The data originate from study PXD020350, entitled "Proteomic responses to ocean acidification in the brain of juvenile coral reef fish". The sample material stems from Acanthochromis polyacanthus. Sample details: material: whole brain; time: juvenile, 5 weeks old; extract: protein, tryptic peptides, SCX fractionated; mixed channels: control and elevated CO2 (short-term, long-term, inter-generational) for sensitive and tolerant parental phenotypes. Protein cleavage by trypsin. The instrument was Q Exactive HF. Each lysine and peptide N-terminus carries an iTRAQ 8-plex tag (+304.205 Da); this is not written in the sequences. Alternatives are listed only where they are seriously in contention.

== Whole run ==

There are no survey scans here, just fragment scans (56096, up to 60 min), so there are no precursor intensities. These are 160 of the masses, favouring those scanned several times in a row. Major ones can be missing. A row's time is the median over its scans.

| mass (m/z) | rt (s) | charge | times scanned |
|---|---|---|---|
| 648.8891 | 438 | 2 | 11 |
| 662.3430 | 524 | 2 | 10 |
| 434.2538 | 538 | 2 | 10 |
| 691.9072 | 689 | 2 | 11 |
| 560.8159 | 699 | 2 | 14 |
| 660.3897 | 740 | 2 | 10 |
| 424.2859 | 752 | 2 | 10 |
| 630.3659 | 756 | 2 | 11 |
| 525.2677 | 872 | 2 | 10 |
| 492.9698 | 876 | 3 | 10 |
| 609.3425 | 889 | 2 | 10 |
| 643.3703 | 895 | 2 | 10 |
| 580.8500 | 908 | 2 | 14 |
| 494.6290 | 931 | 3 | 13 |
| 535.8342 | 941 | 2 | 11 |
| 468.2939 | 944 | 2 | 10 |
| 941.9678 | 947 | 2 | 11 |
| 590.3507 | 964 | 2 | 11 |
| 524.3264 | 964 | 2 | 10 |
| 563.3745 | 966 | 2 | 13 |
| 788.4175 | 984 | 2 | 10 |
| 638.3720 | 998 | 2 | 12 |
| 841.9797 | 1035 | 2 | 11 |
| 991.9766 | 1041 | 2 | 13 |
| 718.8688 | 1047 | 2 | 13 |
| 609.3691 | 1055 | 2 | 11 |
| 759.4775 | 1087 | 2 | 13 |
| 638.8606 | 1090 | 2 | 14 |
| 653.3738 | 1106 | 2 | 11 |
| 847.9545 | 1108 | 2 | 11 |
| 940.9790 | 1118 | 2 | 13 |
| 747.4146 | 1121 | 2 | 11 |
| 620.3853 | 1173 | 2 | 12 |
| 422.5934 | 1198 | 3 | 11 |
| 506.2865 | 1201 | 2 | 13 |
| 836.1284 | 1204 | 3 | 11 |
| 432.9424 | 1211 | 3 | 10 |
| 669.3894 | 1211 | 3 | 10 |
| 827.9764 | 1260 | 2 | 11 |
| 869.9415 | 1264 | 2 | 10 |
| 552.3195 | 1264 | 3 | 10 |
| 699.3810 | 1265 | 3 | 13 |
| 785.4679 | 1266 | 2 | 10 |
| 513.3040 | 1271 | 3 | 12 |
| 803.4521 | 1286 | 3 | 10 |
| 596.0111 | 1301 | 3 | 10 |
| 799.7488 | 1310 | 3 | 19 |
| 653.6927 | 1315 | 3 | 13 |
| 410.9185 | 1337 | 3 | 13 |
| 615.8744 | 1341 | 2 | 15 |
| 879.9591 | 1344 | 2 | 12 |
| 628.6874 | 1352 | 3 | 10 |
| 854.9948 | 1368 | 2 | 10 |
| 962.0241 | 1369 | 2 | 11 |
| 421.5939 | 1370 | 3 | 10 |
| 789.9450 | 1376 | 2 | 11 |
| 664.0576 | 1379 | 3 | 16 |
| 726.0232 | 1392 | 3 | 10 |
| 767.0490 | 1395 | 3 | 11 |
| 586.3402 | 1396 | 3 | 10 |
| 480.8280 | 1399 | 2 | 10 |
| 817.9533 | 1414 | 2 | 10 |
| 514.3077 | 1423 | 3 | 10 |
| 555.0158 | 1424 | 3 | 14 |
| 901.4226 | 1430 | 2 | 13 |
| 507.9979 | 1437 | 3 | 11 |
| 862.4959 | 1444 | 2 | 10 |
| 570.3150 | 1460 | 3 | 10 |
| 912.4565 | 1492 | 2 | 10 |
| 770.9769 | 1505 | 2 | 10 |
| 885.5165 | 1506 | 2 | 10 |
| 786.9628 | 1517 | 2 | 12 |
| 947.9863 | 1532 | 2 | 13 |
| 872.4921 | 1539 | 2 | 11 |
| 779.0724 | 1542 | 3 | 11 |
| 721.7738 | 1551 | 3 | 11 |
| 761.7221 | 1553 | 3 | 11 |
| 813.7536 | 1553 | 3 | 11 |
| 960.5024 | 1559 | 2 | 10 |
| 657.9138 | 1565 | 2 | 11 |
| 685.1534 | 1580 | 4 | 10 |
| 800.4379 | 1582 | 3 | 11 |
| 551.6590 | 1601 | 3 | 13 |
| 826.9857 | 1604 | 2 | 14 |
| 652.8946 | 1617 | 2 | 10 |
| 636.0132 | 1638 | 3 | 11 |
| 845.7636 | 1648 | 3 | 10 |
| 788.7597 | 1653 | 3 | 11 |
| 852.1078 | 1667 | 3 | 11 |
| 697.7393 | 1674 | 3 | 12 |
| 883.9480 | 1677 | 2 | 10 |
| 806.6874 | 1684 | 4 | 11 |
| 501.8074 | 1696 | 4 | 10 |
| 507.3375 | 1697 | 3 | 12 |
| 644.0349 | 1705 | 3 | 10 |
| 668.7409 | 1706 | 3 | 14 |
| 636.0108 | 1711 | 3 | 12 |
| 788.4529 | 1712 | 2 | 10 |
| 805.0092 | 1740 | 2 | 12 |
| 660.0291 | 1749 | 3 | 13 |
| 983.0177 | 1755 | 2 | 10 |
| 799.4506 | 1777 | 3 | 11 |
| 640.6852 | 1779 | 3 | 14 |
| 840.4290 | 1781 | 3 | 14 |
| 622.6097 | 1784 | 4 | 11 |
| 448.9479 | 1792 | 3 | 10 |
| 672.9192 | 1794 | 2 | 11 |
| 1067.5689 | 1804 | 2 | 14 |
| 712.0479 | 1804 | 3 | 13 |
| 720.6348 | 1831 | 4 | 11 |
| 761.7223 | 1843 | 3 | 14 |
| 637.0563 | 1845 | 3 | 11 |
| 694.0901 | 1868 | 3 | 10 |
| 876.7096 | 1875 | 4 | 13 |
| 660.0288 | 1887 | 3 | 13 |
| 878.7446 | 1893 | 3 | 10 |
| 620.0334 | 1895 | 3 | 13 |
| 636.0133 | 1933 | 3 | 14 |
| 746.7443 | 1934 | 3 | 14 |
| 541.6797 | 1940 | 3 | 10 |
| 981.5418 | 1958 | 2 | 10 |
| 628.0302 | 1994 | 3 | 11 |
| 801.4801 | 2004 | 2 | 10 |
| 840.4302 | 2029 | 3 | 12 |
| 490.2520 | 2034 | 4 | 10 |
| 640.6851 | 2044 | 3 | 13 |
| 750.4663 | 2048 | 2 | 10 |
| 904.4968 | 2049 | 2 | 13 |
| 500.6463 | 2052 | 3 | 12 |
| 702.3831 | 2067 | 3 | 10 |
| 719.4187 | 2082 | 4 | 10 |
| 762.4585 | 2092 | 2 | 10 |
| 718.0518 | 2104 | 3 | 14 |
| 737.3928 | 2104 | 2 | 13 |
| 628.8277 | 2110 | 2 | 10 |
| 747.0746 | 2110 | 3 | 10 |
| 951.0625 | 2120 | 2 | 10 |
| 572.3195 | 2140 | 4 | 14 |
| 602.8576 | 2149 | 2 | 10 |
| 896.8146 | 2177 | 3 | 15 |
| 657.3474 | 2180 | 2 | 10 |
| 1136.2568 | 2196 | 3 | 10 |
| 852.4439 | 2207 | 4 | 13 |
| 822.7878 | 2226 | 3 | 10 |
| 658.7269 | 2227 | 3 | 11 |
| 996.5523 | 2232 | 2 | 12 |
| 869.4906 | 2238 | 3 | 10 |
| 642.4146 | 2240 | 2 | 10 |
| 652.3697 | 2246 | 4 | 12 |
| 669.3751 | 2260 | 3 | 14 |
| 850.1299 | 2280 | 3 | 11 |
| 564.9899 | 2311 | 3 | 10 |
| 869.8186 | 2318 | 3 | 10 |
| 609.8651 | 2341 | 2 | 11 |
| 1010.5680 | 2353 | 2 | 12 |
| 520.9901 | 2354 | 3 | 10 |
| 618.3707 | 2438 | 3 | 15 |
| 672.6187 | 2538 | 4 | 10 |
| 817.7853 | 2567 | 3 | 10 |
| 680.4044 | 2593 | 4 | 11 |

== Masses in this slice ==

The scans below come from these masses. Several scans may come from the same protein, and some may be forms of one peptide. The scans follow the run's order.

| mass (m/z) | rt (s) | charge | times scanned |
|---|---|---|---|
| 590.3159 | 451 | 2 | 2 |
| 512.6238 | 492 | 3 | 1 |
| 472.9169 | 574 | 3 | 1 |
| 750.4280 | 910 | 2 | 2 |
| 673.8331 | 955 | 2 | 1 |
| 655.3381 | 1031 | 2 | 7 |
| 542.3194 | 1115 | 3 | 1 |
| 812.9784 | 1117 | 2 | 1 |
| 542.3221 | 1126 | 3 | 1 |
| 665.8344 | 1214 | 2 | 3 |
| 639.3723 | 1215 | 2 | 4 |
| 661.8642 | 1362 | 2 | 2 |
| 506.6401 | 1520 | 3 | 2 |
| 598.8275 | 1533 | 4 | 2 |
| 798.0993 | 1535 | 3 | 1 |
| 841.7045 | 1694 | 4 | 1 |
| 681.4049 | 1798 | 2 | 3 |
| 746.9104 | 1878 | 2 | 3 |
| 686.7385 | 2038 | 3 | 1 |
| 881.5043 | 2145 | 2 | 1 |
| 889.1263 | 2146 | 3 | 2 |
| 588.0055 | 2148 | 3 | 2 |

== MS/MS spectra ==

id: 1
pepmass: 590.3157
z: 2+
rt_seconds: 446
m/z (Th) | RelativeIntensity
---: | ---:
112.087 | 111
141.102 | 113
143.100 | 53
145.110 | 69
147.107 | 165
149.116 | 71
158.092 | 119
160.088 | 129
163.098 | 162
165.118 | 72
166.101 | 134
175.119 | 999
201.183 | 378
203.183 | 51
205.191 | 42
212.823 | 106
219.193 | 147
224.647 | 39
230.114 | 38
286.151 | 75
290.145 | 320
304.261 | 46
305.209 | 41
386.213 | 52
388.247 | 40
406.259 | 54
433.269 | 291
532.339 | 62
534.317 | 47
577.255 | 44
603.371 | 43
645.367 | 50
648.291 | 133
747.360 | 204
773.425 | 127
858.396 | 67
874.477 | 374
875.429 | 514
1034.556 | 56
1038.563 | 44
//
Top candidate: QVAASEDR (0.99)
Annotated peaks:
175.119  y1+
290.145  y2+
433.269  b1+
747.360  y7+
648.291  y6+
158.092  y1-NH3+
112.087  immonium R-NH3
532.339  b2+
577.255  y5+
603.371  b3+
305.209  tag ion
230.114  internal-AAS

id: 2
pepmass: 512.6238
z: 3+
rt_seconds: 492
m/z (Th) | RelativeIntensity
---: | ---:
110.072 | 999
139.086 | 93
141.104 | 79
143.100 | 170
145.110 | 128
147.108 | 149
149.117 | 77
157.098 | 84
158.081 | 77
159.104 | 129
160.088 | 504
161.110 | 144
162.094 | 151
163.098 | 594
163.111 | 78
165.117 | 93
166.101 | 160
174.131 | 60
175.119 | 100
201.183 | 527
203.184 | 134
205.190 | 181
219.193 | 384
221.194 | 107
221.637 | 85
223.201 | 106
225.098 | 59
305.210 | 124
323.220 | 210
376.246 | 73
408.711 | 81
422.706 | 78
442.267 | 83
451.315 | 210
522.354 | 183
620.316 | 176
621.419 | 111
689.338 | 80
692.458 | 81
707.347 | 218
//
Top candidate: AEDSHAVAK (0.99)
Annotated peaks:
110.072  immonium H
707.347  b4+
451.315  y1+
522.354  y2+
620.316  b3+
305.210  tag ion
621.419  y3+
692.458  y4+
689.338  b4-H2O+
422.706  b5++
376.246  b1+

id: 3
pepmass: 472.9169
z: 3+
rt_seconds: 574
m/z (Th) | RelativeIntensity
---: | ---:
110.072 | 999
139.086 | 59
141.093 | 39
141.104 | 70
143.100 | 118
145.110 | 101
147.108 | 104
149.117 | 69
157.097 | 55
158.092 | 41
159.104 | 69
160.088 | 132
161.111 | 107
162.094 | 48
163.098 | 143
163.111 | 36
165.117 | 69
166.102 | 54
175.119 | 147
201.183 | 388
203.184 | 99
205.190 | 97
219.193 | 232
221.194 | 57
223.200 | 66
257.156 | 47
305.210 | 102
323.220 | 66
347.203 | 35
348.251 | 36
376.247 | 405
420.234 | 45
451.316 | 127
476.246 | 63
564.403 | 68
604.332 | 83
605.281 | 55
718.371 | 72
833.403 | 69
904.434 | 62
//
Top candidate: AHADLEEATR (0.99)
Annotated peaks:
110.072  immonium H
376.247  b1+
175.119  y1+
305.210  tag ion
718.371  y6+
833.403  y7+
476.246  y4+
904.434  y8+
605.281  y5+
257.156  b2++
158.092  y1-NH3+
348.251  a1+
347.203  y3+

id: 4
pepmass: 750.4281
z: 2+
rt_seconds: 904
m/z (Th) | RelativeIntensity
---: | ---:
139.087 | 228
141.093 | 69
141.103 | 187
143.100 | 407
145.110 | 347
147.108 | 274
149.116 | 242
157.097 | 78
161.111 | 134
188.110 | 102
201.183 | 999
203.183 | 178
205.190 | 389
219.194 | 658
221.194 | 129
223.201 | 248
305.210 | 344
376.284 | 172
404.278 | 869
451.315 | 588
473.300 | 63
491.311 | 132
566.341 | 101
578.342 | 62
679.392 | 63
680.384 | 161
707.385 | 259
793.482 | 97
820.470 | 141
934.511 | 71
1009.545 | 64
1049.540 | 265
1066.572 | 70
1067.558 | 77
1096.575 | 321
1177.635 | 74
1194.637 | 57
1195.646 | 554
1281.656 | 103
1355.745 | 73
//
Top candidate: VSSEINDK (0.99)
Annotated peaks:
404.278  b1+
451.315  y1+
305.210  tag ion
1096.575  y7+
1049.540  b7+
707.385  b4+
376.284  a1+
680.384  y3+
820.470  b5+
491.311  b2+
566.341  y2+
934.511  b6+
1009.545  y6+
679.392  a4+
473.300  b2-H2O+
578.342  b3+

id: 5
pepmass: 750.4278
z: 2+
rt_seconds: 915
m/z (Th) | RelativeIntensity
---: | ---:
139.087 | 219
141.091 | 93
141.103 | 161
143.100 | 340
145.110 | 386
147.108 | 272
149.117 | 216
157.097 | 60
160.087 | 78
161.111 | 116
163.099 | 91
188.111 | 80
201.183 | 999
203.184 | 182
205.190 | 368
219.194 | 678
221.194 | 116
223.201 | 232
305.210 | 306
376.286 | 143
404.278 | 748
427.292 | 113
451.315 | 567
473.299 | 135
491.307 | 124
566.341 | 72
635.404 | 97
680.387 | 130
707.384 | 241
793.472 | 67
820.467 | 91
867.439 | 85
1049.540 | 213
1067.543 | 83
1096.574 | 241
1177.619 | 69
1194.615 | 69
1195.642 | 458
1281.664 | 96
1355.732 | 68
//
Same precursor as scan 4 and at about the same time. Recurring here: that scan's b2+, b4+, b5+, b7+, y1+, y2+, y3+ and y7+.
Top candidate: VSSEINDK (0.99)
Annotated peaks:
404.278  b1+
451.315  y1+
305.210  tag ion
707.384  b4+
1096.574  y7+
1049.540  b7+
376.286  a1+
473.299  b2-H2O+
680.387  y3+
491.307  b2+
820.467  b5+
566.341  y2+
793.472  y4+

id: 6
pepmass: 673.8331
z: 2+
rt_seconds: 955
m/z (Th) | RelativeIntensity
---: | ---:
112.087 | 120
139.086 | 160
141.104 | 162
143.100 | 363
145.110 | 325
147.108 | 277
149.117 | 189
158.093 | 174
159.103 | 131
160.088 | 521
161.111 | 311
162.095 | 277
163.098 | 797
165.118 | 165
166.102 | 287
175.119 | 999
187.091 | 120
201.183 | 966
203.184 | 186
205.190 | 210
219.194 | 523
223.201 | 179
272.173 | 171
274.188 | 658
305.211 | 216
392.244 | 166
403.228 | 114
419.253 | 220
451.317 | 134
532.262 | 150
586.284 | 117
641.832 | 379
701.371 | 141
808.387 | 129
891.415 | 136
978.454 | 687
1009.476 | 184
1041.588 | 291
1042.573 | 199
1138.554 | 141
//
Top candidate: SM[Oxidation]FEEEVR (0.99)
Annotated peaks:
175.119  y1+
274.188  y2+
641.832  precursor-CH4SO++
305.211  tag ion
1009.476  b6-CH4SO+
158.093  y1-NH3+
392.244  b1+
891.415  y7-CH4SO+
808.387  y6+
112.087  immonium R-NH3
403.228  y3+

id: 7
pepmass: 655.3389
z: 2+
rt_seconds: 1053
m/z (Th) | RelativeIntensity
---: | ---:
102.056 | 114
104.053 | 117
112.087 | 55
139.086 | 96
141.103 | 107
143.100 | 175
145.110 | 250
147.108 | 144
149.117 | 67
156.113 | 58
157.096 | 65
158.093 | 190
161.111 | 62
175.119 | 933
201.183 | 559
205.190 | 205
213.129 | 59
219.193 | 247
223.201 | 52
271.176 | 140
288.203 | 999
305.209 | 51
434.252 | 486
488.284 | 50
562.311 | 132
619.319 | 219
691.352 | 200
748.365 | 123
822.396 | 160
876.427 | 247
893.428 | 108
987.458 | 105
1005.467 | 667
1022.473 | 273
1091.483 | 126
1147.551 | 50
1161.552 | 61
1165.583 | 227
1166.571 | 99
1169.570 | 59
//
Top candidate: EQEMAELR (0.99)
Annotated peaks:
288.203  y2+
175.119  y1+
1005.467  b6-NH3+
434.252  b1+
1022.473  b6+
876.427  y7+
619.319  y5+
691.352  b3+
158.093  y1-NH3+
822.396  b4+
271.176  y2-NH3+
562.311  b2+
748.365  y6+
104.053  immonium M
102.056  immonium E
893.428  b5+
112.087  immonium R-NH3
305.209  tag ion
488.284  y4+

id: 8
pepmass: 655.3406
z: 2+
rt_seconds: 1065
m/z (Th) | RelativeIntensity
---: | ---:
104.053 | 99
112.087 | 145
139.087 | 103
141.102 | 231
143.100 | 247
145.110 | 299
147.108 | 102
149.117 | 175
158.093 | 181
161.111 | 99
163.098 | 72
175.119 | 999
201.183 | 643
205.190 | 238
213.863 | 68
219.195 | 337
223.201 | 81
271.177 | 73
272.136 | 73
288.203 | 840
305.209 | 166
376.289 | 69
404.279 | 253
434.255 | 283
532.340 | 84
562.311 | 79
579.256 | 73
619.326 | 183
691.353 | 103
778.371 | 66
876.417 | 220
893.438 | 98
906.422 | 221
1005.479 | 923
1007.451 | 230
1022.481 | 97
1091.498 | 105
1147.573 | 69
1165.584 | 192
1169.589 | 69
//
The same precursor as scan 7 and at about the same time. Recurring here: that scan's b2+, b3+, b5+, b6+, y1+, y2+, y5+ and y7+.
Top candidate: EQEMAELR (0.99)
Annotated peaks:
175.119  y1+
288.203  y2+
434.255  b1+
876.417  y7+
619.326  y5+
158.093  y1-NH3+
112.087  immonium R-NH3
691.353  b3+
104.053  immonium M
893.438  b5+
1022.481  b6+
562.311  b2+
271.177  y2-NH3+

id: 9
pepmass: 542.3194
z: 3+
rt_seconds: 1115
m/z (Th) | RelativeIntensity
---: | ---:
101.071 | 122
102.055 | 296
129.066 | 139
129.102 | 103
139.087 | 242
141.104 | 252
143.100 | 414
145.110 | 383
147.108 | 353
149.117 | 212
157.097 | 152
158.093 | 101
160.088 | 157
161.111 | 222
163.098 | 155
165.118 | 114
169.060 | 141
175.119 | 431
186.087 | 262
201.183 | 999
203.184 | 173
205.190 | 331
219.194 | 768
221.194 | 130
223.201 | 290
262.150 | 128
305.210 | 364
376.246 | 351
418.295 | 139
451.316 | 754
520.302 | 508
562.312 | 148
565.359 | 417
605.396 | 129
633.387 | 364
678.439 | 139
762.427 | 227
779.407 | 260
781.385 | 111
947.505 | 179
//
Top candidate: ASGLEGQLNK (0.99)
Annotated peaks:
451.316  y1+
520.302  b3+
565.359  y2+
305.210  tag ion
633.387  b4+
376.246  b1+
102.055  immonium E
762.427  b5+
947.505  b7+
678.439  y3+
101.071  immonium Q

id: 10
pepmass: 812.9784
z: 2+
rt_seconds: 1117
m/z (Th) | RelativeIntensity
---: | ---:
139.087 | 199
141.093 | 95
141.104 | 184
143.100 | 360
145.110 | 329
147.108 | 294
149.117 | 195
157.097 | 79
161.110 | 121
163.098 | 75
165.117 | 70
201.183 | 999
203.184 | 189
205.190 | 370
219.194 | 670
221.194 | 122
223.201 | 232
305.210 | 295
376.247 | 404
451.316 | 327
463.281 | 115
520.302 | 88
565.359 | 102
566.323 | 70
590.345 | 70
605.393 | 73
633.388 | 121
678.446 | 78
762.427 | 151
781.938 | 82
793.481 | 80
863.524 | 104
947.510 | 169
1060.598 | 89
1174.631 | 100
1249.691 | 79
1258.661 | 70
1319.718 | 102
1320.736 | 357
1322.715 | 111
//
Same neutral mass as scan 9, at another charge and at about the same time. The peaks in common include that scan's b1+, b3+, b4+, b5+, b7+, y1+, y2+ and y3+.
Top candidate: ASGLEGQLNK (0.99)
Annotated peaks:
376.247  b1+
451.316  y1+
305.210  tag ion
947.510  b7+
762.427  b5+
633.388  b4+
463.281  b2+
863.524  y5+
565.359  y2+
1174.631  b9+
1060.598  b8+
520.302  b3+
1249.691  y9+
678.446  y3+
605.393  a4+

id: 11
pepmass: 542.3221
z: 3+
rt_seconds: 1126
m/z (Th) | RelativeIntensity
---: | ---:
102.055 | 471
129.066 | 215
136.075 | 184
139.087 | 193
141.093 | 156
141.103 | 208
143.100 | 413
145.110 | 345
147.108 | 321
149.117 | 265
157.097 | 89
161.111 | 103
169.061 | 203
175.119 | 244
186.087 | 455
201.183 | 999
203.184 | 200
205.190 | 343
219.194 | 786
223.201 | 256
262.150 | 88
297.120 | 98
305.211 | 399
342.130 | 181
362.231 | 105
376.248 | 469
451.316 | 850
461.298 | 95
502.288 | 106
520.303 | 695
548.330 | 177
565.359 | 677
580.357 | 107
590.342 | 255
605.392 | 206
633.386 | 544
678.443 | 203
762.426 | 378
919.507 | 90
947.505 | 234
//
The same neutral mass as scan 10, in a different charge state and at about the same time. Shared peaks include that scan's b1+, b3+, b4+, b5+, b7+, y1+, y2+ and y3+.
Top candidate: ASGLEGQLNK (0.99)
Annotated peaks:
451.316  y1+
520.303  b3+
565.359  y2+
633.386  b4+
102.055  immonium E
376.248  b1+
305.211  tag ion
762.426  b5+
947.505  b7+
605.392  a4+
678.443  y3+
548.330  y2-NH3+
502.288  b3-H2O+
919.507  a7+

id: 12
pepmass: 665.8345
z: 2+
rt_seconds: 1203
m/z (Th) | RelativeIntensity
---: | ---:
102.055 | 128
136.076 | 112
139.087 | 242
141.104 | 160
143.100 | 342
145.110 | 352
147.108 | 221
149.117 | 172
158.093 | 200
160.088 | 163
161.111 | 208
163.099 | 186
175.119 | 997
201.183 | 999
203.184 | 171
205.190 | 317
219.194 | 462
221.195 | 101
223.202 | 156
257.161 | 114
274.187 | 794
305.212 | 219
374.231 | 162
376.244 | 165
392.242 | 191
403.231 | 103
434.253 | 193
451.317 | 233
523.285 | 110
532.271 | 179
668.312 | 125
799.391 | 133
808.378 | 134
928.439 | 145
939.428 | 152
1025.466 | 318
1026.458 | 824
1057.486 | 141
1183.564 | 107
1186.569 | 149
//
Compared with scan 6, this peptide measures about 16.00 Da lighter. Recurring here: that scan's b1+, y1+, y2+, y3+ and y6+.
Top candidate: SMFEEEVR (0.99)
Annotated peaks:
175.119  y1+
274.187  y2+
305.212  tag ion
158.093  y1-NH3+
392.242  b1+
532.271  y4+
939.428  y7+
928.439  b5+
1057.486  b6+
808.378  y6+
799.391  b4+
102.055  immonium E
257.161  y2-NH3+
523.285  b2+
403.231  y3+

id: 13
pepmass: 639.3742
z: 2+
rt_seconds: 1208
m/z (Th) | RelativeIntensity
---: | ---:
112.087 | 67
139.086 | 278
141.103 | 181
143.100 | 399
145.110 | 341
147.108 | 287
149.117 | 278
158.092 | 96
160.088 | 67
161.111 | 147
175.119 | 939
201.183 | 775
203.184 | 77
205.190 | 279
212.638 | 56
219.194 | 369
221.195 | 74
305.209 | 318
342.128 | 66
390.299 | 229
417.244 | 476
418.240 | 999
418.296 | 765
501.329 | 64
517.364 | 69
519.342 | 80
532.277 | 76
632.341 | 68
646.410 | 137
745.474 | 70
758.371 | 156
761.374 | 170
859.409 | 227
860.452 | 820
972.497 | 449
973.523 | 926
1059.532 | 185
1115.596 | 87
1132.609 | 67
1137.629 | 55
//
Top candidate: IVEVDSGVR (0.99)
Annotated peaks:
418.240  y4+
175.119  y1+
860.452  y8+
418.296  b1+
390.299  a1+
761.374  y7+
646.410  b3+
158.092  y1-NH3+
745.474  b4+
517.364  b2+
632.341  y6+
112.087  immonium R-NH3

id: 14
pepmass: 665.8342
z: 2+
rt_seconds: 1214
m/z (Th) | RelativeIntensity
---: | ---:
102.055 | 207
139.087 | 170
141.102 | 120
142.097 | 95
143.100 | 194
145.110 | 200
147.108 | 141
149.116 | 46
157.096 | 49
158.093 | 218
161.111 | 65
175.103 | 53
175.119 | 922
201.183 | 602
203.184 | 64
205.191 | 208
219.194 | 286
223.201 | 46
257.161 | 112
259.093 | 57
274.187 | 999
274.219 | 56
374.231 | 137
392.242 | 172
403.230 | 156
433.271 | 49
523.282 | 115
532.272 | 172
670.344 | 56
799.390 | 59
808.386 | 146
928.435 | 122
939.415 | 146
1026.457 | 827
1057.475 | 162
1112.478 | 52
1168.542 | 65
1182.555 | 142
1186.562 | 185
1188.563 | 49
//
The same precursor as scan 12 and at about the same time. The peaks in common include scan 12's b5+, b6+, y1+, y2+, y3+, y4+, y6+ and y7+.
Top candidate: SMFEEEVR (0.99)
Annotated peaks:
274.187  y2+
175.119  y1+
158.093  y1-NH3+
102.055  immonium E
532.272  y4+
392.242  b1+
1057.475  b6+
403.230  y3+
939.415  y7+
808.386  y6+
928.435  b5+
523.282  b2+
257.161  y2-NH3+
799.390  b4+
259.093  internal-EE
670.344  b3+

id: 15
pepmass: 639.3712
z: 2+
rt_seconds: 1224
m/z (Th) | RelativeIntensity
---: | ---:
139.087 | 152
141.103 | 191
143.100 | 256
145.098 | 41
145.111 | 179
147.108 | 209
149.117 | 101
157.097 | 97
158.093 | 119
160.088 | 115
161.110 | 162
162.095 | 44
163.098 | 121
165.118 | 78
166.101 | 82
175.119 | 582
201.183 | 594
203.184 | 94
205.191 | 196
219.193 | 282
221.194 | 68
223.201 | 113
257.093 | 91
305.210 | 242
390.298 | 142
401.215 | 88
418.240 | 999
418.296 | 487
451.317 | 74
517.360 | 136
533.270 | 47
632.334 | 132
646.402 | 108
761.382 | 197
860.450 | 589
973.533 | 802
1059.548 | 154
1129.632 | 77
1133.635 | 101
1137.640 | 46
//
The same precursor as scan 13 and at about the same time. The peaks in common include scan 13's b1+, b2+, b3+, y1+, y4+, y6+, y7+ and y8+.
Top candidate: IVEVDSGVR (0.99)
Annotated peaks:
418.240  y4+
860.450  y8+
175.119  y1+
418.296  b1+
305.210  tag ion
761.382  y7+
390.298  a1+
517.360  b2+
632.334  y6+
158.093  y1-NH3+
646.402  b3+
157.097  internal-GV
401.215  y4-NH3+
533.270  y5+

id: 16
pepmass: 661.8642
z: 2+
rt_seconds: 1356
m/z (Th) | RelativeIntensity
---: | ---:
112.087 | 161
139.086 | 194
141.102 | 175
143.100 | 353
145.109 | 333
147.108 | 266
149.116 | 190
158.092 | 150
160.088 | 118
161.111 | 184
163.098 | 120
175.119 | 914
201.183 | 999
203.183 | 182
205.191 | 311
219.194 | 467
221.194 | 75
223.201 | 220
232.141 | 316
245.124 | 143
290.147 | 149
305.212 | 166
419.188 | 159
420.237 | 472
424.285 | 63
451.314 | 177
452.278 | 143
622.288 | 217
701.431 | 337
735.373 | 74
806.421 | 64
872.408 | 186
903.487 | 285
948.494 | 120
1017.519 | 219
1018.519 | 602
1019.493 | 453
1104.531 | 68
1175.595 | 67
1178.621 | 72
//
Top candidate: DSDLAAALSR (0.99)
Annotated peaks:
175.119  y1+
420.237  b1+
701.431  y7+
903.487  y9+
622.288  b3+
305.212  tag ion
112.087  immonium R-NH3
158.092  y1-NH3+
245.124  y2-NH3+
948.494  b7+
735.373  b4+
806.421  b5+

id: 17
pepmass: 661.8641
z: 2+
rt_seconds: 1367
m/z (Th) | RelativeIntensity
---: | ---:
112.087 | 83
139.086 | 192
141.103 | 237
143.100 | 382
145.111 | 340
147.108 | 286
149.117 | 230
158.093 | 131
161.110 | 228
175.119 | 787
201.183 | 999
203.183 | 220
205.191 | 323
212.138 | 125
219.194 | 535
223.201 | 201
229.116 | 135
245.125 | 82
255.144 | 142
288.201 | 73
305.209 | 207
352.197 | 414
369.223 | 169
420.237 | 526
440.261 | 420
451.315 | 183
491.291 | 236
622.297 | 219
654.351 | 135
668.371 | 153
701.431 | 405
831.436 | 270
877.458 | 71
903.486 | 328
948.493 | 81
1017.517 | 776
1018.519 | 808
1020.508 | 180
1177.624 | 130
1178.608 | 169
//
The same precursor as scan 16 and at about the same time. The peaks in common include that scan's b1+, b3+, b7+, y1+, y7+ and y9+.
Top candidate: DSDLAAALSR (0.99)
Annotated peaks:
175.119  y1+
420.237  b1+
701.431  y7+
903.486  y9+
622.297  b3+
158.093  y1-NH3+
112.087  immonium R-NH3
245.125  y2-NH3+
948.493  b7+
877.458  b6+
Another precursor seems to contribute: WYVEAPPR [z=2] - y3+ 369.223, y4+ 440.261, b2+ 654.351, y6+ 668.371, y7+ 831.436

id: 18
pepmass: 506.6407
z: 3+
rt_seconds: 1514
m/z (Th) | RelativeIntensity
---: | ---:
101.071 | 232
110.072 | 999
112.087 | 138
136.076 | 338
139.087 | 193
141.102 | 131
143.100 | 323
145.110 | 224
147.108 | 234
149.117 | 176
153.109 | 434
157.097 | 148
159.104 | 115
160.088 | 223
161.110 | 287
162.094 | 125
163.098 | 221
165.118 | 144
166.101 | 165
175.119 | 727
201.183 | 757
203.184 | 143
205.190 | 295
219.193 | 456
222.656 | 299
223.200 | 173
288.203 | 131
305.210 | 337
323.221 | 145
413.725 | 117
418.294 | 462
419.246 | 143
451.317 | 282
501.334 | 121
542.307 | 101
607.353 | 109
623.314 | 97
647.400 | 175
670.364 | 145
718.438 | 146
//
Top candidate: LTQALQDLRR (0.99)
Annotated peaks:
175.119  y1+
418.294  b1+
305.210  tag ion
222.656  y3++
101.071  immonium Q
647.400  b3+
718.438  b4+
670.364  y5-NH3+
112.087  immonium R-NH3
501.334  b2-H2O+
542.307  y4-NH3+

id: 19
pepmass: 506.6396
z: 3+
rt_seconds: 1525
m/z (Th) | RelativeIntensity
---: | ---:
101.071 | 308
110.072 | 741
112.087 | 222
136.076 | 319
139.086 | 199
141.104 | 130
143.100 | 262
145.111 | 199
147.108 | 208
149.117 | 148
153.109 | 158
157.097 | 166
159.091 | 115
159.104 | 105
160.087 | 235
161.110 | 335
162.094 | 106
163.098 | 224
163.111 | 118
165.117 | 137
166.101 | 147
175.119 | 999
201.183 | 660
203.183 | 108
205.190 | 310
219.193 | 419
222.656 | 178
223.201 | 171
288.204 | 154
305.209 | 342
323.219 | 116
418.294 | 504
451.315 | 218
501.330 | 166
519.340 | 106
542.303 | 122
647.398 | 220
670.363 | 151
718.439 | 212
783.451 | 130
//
Same precursor as scan 18 and at about the same time. The peaks in common include that scan's b1+, b3+, b4+, y1+ and y3++.
Top candidate: LTQALQDLRR (0.99)
Annotated peaks:
175.119  y1+
418.294  b1+
305.209  tag ion
101.071  immonium Q
112.087  immonium R-NH3
647.398  b3+
718.439  b4+
222.656  y3++
501.330  b2-H2O+
670.363  y5-NH3+
783.451  y6-NH3+
542.303  y4-NH3+
519.340  b2+

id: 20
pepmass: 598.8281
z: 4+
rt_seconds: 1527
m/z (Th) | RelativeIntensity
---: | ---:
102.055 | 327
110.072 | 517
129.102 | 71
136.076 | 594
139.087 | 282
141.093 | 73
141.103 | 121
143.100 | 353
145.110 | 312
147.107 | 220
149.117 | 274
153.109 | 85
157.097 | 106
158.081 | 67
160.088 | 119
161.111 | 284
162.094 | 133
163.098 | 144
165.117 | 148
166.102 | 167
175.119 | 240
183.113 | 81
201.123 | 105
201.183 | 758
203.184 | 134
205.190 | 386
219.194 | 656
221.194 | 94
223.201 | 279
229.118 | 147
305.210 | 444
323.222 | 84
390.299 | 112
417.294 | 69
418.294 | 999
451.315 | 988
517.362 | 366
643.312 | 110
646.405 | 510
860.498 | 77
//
Against scan 13, the neutral mass is about 1114.55 Da heavier. The peaks in common include that scan's b1+, b2+ and b3+.
Top candidate: IVEVDSGVRQDYEFK (0.90)
Annotated peaks:
418.294  b1+
451.315  y1+
136.076  immonium Y
646.405  b3+
305.210  tag ion
517.362  b2+
102.055  immonium E
390.299  a1+
860.498  b5+

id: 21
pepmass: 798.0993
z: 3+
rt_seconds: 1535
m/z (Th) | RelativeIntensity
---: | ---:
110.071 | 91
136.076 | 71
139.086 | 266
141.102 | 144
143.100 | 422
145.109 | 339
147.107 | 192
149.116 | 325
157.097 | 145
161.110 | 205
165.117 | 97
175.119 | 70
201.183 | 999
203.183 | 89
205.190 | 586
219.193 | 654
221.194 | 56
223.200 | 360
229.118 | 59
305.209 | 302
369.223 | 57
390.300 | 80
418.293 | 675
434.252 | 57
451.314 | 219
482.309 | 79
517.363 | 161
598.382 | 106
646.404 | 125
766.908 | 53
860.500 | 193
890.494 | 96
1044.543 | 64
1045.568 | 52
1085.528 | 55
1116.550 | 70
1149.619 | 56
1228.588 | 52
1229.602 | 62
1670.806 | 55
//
Same neutral mass as scan 20, at another charge and at about the same time. Recurring here: that scan's b1+, b2+, b3+, b5+ and y1+.
Top candidate: IVEVDSGVRQDYEFK (0.99)
Annotated peaks:
418.293  b1+
305.209  tag ion
451.314  y1+
860.500  b5+
517.363  b2+
646.404  b3+
598.382  y2+
890.494  y4+
390.300  a1+
136.076  immonium Y
1116.550  y6-NH3+
766.908  y10++

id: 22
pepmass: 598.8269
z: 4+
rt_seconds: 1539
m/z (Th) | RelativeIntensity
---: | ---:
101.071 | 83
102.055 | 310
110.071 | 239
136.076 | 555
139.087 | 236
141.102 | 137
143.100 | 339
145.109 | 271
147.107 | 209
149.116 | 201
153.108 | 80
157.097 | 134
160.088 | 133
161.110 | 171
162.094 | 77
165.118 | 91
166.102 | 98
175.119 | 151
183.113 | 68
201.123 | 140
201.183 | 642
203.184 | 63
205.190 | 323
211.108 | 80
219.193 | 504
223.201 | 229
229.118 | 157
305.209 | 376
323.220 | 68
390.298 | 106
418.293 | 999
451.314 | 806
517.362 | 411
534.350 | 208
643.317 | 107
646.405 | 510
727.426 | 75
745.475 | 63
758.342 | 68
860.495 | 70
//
Same neutral mass as scan 21, at another charge and at about the same time. The peaks in common include that scan's b1+, b2+, b3+, b5+ and y1+.
Top candidate: IVEVDSGVRQDYEFK (0.99)
Annotated peaks:
418.293  b1+
451.314  y1+
136.076  immonium Y
646.405  b3+
517.362  b2+
305.209  tag ion
102.055  immonium E
390.298  a1+
101.071  immonium Q
727.426  y3+
860.495  b5+
745.475  b4+

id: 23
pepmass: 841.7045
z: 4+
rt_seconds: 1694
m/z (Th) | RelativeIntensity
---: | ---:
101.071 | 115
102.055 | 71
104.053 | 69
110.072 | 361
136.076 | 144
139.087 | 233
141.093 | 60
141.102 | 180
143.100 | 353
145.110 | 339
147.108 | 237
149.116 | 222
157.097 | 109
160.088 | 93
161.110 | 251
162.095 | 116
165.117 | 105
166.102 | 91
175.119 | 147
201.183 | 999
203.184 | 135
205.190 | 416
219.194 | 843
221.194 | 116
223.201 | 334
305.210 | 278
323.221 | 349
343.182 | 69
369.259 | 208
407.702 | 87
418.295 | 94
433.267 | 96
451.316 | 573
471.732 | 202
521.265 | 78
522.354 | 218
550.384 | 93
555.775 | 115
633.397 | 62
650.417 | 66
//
Top candidate: QHDEQVSLYKEELEQTFQAK at M+1 (0.85)
Annotated peaks:
451.316  y1+
110.072  immonium H
305.210  tag ion
522.354  y2+
471.732  b5++
136.076  immonium Y
101.071  immonium Q
555.775  b7-H2O++
433.267  b1+
407.702  b4++
521.265  b6++
102.055  immonium E
343.182  b3++
650.417  y3+

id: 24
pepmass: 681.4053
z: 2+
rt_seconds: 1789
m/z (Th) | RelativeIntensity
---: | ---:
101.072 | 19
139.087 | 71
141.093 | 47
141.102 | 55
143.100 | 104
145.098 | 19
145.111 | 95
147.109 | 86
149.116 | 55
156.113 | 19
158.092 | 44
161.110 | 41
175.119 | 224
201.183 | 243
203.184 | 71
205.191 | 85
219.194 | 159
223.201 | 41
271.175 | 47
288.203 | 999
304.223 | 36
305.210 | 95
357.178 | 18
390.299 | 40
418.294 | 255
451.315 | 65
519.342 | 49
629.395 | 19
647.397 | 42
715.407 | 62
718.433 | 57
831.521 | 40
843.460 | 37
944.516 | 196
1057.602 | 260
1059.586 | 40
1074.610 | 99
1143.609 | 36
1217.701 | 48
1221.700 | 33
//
Against scan 19, this peptide measures about 156.10 Da lighter. The peaks in common include that scan's b1+, b2+, b3+, b4+ and y1+.
Top candidate: LTQALQDLR (0.99)
Annotated peaks:
288.203  y2+
1057.602  b7-NH3+
418.294  b1+
175.119  y1+
944.516  y8+
1074.610  b7+
305.210  tag ion
715.407  y6+
718.433  b4+
519.342  b2+
271.175  y2-NH3+
158.092  y1-NH3+
647.397  b3+
831.521  b5+
390.299  a1+
843.460  y7+
629.395  b3-H2O+
101.072  immonium Q
357.178  internal-LQD

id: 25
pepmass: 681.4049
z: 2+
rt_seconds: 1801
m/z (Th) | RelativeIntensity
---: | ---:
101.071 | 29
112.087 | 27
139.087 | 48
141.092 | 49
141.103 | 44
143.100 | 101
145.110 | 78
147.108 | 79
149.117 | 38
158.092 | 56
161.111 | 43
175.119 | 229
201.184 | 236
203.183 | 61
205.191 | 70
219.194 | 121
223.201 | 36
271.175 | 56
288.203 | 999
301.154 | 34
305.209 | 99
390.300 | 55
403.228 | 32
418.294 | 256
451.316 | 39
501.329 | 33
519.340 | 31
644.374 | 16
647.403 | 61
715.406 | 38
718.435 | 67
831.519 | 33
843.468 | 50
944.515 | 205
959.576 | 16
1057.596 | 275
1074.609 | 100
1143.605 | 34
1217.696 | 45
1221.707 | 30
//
Same precursor as scan 24 and at about the same time. Recurring here: that scan's b4+, b5+, b7+, y1+, y2+, y6+, y7+ and y8+.
Top candidate: LTQALQDLR (0.99)
Annotated peaks:
288.203  y2+
1057.596  b7-NH3+
418.294  b1+
175.119  y1+
944.515  y8+
1074.609  b7+
305.209  tag ion
718.435  b4+
647.403  b3+
158.092  y1-NH3+
271.175  y2-NH3+
390.300  a1+
843.468  y7+
715.406  y6+
501.329  b2-H2O+
831.519  b5+
403.228  y3+
519.340  b2+
101.071  immonium Q
112.087  immonium R-NH3
644.374  y5+
959.576  b6+

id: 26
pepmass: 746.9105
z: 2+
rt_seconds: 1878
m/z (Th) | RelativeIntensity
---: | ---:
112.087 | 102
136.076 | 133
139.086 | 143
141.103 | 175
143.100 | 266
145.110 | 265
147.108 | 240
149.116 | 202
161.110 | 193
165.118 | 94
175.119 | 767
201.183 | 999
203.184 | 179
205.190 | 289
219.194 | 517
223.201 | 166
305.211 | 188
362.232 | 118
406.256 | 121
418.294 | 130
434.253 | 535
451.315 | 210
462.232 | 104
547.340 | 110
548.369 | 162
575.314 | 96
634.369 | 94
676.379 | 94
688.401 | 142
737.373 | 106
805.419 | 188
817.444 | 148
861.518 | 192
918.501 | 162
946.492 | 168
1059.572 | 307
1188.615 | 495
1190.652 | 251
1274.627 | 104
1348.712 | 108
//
Top candidate: ELEEILSAER (0.99)
Annotated peaks:
175.119  y1+
434.253  b1+
1059.572  y9+
305.211  tag ion
805.419  b4+
946.492  y8+
918.501  b5+
817.444  y7+
688.401  y6+
406.256  a1+
547.340  b2+
462.232  y4+
112.087  immonium R-NH3
575.314  y5+
676.379  b3+

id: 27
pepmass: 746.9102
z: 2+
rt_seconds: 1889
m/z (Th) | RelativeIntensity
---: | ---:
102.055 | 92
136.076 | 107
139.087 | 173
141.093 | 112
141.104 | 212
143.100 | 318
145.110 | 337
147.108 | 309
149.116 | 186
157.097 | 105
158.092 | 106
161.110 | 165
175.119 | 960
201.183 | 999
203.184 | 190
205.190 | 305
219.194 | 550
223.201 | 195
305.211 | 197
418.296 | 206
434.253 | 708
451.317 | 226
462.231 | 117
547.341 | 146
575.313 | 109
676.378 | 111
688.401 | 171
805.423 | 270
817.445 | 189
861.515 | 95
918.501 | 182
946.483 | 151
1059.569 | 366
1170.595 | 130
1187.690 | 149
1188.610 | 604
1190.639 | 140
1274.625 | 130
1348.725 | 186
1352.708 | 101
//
Same precursor as scan 26 and at about the same time. Shared peaks include that scan's b5+, y1+, y4+, y5+, y6+, y7+, y8+ and y9+.
Top candidate: ELEEILSAER (0.99)
Annotated peaks:
175.119  y1+
434.253  b1+
1059.569  y9+
805.423  b4+
305.211  tag ion
817.445  y7+
918.501  b5+
688.401  y6+
946.483  y8+
547.341  b2+
462.231  y4+
676.378  b3+
575.313  y5+
158.092  y1-NH3+
102.055  immonium E

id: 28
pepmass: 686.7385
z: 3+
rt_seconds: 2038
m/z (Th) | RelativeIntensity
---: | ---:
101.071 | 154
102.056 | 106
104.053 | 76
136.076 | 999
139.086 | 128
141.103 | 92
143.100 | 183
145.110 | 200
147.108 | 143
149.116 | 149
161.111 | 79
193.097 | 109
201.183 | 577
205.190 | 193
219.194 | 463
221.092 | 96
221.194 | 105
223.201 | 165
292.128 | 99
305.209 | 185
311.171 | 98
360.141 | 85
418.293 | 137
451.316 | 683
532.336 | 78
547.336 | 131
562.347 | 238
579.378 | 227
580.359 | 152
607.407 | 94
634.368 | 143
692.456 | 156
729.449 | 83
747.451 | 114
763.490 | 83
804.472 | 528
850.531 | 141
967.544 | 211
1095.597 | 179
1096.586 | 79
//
Top candidate: IESLGYQLSALQK (0.99)
Annotated peaks:
136.076  immonium Y
451.316  y1+
804.472  b5+
562.347  y2-NH3+
579.378  y2+
967.544  b6+
305.209  tag ion
1095.597  b7+
692.456  y3+
101.071  immonium Q
634.368  b3+
850.531  y5+
418.293  b1+
547.336  b2+
747.451  b4+
193.097  internal-GY-CO
102.056  immonium E
292.128  internal-YQ
221.092  internal-GY
729.449  b4-H2O+
763.490  y4+

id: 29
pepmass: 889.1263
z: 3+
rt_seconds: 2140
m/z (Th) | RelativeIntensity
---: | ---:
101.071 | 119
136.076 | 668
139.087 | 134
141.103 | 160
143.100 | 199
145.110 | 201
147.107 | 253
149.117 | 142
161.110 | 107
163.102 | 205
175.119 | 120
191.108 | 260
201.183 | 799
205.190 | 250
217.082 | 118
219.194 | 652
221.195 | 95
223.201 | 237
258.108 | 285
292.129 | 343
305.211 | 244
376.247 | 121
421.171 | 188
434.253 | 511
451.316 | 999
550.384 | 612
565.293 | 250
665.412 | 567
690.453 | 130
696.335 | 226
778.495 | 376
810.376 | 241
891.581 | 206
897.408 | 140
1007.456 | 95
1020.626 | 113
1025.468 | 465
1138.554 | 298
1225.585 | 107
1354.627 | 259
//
Top candidate: EMMNSQLSEYQELLDVK (0.99)
Annotated peaks:
451.316  y1+
136.076  immonium Y
550.384  y2+
665.412  y3+
434.253  b1+
1025.468  b6+
778.495  y4+
292.129  internal-YQ
1138.554  b7+
258.108  internal-QE
1354.627  b9+
565.293  b2+
305.211  tag ion
810.376  b4+
696.335  b3+
891.581  y5+
421.171  internal-EYQ
897.408  b5+
101.071  immonium Q
217.082  internal-SE
1020.626  y6+
1225.585  b8+
1007.456  b6-H2O+

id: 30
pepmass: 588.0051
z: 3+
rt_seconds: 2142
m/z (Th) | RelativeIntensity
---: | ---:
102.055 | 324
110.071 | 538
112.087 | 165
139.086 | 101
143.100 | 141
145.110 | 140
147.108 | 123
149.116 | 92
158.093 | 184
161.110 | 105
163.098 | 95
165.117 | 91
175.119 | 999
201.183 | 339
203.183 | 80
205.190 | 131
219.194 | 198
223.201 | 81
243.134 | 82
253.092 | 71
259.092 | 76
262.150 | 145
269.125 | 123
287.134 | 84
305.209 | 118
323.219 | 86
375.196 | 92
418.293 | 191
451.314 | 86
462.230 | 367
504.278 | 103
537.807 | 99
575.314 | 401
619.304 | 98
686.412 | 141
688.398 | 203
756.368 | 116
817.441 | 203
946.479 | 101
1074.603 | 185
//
Compared with scan 26, this peptide measures about 269.19 Da heavier. Shared peaks include that scan's y1+, y4+, y5+, y6+, y7+ and y8+. Shifted by that mass: scan 26's b4+ to 1074.603 (b6+ here).
Top candidate: IRELEEILSAER (0.99)
Annotated peaks:
175.119  y1+
575.314  y5+
462.230  y4+
102.055  immonium E
817.441  y7+
688.398  y6+
418.293  b1+
1074.603  b6+
158.093  y1-NH3+
112.087  immonium R-NH3
686.412  b3-NH3+
946.479  y8+
537.807  b6++
375.196  y3+
287.134  y2-NH3+
243.134  internal-EL
259.092  internal-EE

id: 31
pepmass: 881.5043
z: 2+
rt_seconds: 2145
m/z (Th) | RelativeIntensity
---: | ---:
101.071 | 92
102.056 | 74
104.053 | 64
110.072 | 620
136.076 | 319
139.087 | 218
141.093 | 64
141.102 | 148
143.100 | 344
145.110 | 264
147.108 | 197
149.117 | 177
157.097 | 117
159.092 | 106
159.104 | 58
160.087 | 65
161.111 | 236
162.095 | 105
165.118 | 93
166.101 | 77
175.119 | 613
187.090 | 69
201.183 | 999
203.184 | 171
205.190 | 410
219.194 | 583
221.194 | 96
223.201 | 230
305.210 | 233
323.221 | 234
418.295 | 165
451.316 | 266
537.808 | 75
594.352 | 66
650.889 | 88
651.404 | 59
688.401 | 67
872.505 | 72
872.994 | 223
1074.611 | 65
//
The same neutral mass as scan 30, at another charge and at about the same time. Shared peaks include that scan's b1+, b6+, b6++, y1+ and y6+.
Top candidate: IRELEEILSAER (0.90)
Annotated peaks:
175.119  y1+
305.210  tag ion
872.994  precursor-NH3++
418.295  b1+
650.889  b8++
537.808  b6++
102.056  immonium E
872.505  precursor-H2O++
688.401  y6+
594.352  b7++
1074.611  b6+

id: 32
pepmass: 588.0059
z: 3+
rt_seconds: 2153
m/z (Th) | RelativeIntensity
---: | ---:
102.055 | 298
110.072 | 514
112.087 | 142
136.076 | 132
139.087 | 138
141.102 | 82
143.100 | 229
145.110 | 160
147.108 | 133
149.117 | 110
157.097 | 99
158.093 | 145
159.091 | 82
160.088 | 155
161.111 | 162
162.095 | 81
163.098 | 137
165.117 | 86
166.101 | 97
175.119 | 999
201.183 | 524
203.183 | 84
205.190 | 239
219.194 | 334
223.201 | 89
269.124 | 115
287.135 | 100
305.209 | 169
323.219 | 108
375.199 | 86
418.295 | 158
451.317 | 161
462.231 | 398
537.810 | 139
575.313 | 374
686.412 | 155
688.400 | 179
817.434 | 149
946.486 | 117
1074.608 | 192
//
The same neutral mass as scan 31, at another charge and at about the same time. The peaks in common include scan 31's b1+, b6+, b6++, y1+ and y6+.
Top candidate: IRELEEILSAER (0.99)
Annotated peaks:
175.119  y1+
462.231  y4+
575.313  y5+
102.055  immonium E
1074.608  b6+
688.400  y6+
418.295  b1+
686.412  b3-NH3+
817.434  y7+
158.093  y1-NH3+
112.087  immonium R-NH3
537.810  b6++
946.486  y8+
287.135  y2-NH3+
375.199  y3+

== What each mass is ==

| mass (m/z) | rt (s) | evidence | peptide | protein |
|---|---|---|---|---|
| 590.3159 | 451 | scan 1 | QVAASEDR | Lamin B2 (A0A3Q1FU67) |
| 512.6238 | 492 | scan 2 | AEDSHAVAK | Lamin B2 (A0A3Q1FU67) |
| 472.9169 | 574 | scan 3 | AHADLEEATR | Lamin B2 (A0A3Q1FU67) |
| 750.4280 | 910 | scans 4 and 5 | VSSEINDK | Lamin B2 (A0A3Q1FU67) |
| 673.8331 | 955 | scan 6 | SM[Oxidation]FEEEVR | Lamin B2 (A0A3Q1FU67) |
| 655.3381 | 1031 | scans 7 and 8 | EQEMAELR | Lamin B2 (A0A3Q1FU67) |
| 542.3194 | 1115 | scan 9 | ASGLEGQLNK | Lamin B2 (A0A3Q1FU67) |
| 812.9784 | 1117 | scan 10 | ASGLEGQLNK | Lamin B2 (A0A3Q1FU67) |
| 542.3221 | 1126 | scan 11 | ASGLEGQLNK | Lamin B2 (A0A3Q1FU67) |
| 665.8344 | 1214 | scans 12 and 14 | SMFEEEVR | Lamin B2 (A0A3Q1FU67) |
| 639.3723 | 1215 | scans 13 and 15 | IVEVDSGVR | Lamin B2 (A0A3Q1FU67) |
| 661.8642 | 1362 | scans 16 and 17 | DSDLAAALSR | Lamin B2 (A0A3Q1FU67) |
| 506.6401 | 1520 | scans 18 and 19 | LTQALQDLRR | Lamin B2 (A0A3Q1FU67) |
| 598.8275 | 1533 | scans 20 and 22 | IVEVDSGVRQDYEFK | Lamin B2 (A0A3Q1FU67) |
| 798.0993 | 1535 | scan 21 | IVEVDSGVRQDYEFK | Lamin B2 (A0A3Q1FU67) |
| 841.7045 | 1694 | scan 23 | QHDEQVSLYKEELEQTFQAK at M+1 | Lamin B2 (A0A3Q1FU67) |
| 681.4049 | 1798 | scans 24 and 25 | LTQALQDLR | Lamin B2 (A0A3Q1FU67) |
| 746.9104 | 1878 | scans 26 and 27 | ELEEILSAER | Lamin B2 (A0A3Q1FU67) |
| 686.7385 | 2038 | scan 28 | IESLGYQLSALQK | Lamin B2 (A0A3Q1FU67) |
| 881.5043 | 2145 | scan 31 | IRELEEILSAER | Lamin B2 (A0A3Q1FU67) |
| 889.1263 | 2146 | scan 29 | EMMNSQLSEYQELLDVK | Lamin B2 (A0A3Q1FU67) |
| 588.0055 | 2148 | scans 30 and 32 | IRELEEILSAER | Lamin B2 (A0A3Q1FU67) |

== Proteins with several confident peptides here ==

- Scans 1, 2, 3, 4, 5, 6, 7, 8, 9, 10, 11, 12, 13, 14, 15, 16, 17, 18, 19, 20, 21, 22, 23, 24, 25, 26, 27, 28, 29, 30, 31 and 32: 17 peptides of Lamin B2 (A0A3Q1FU67). These scans cover residues 109-118, 124-143, 172-180, 209-216, 226-270, 276-283, 299-331 and 342-366 of its 577 residues.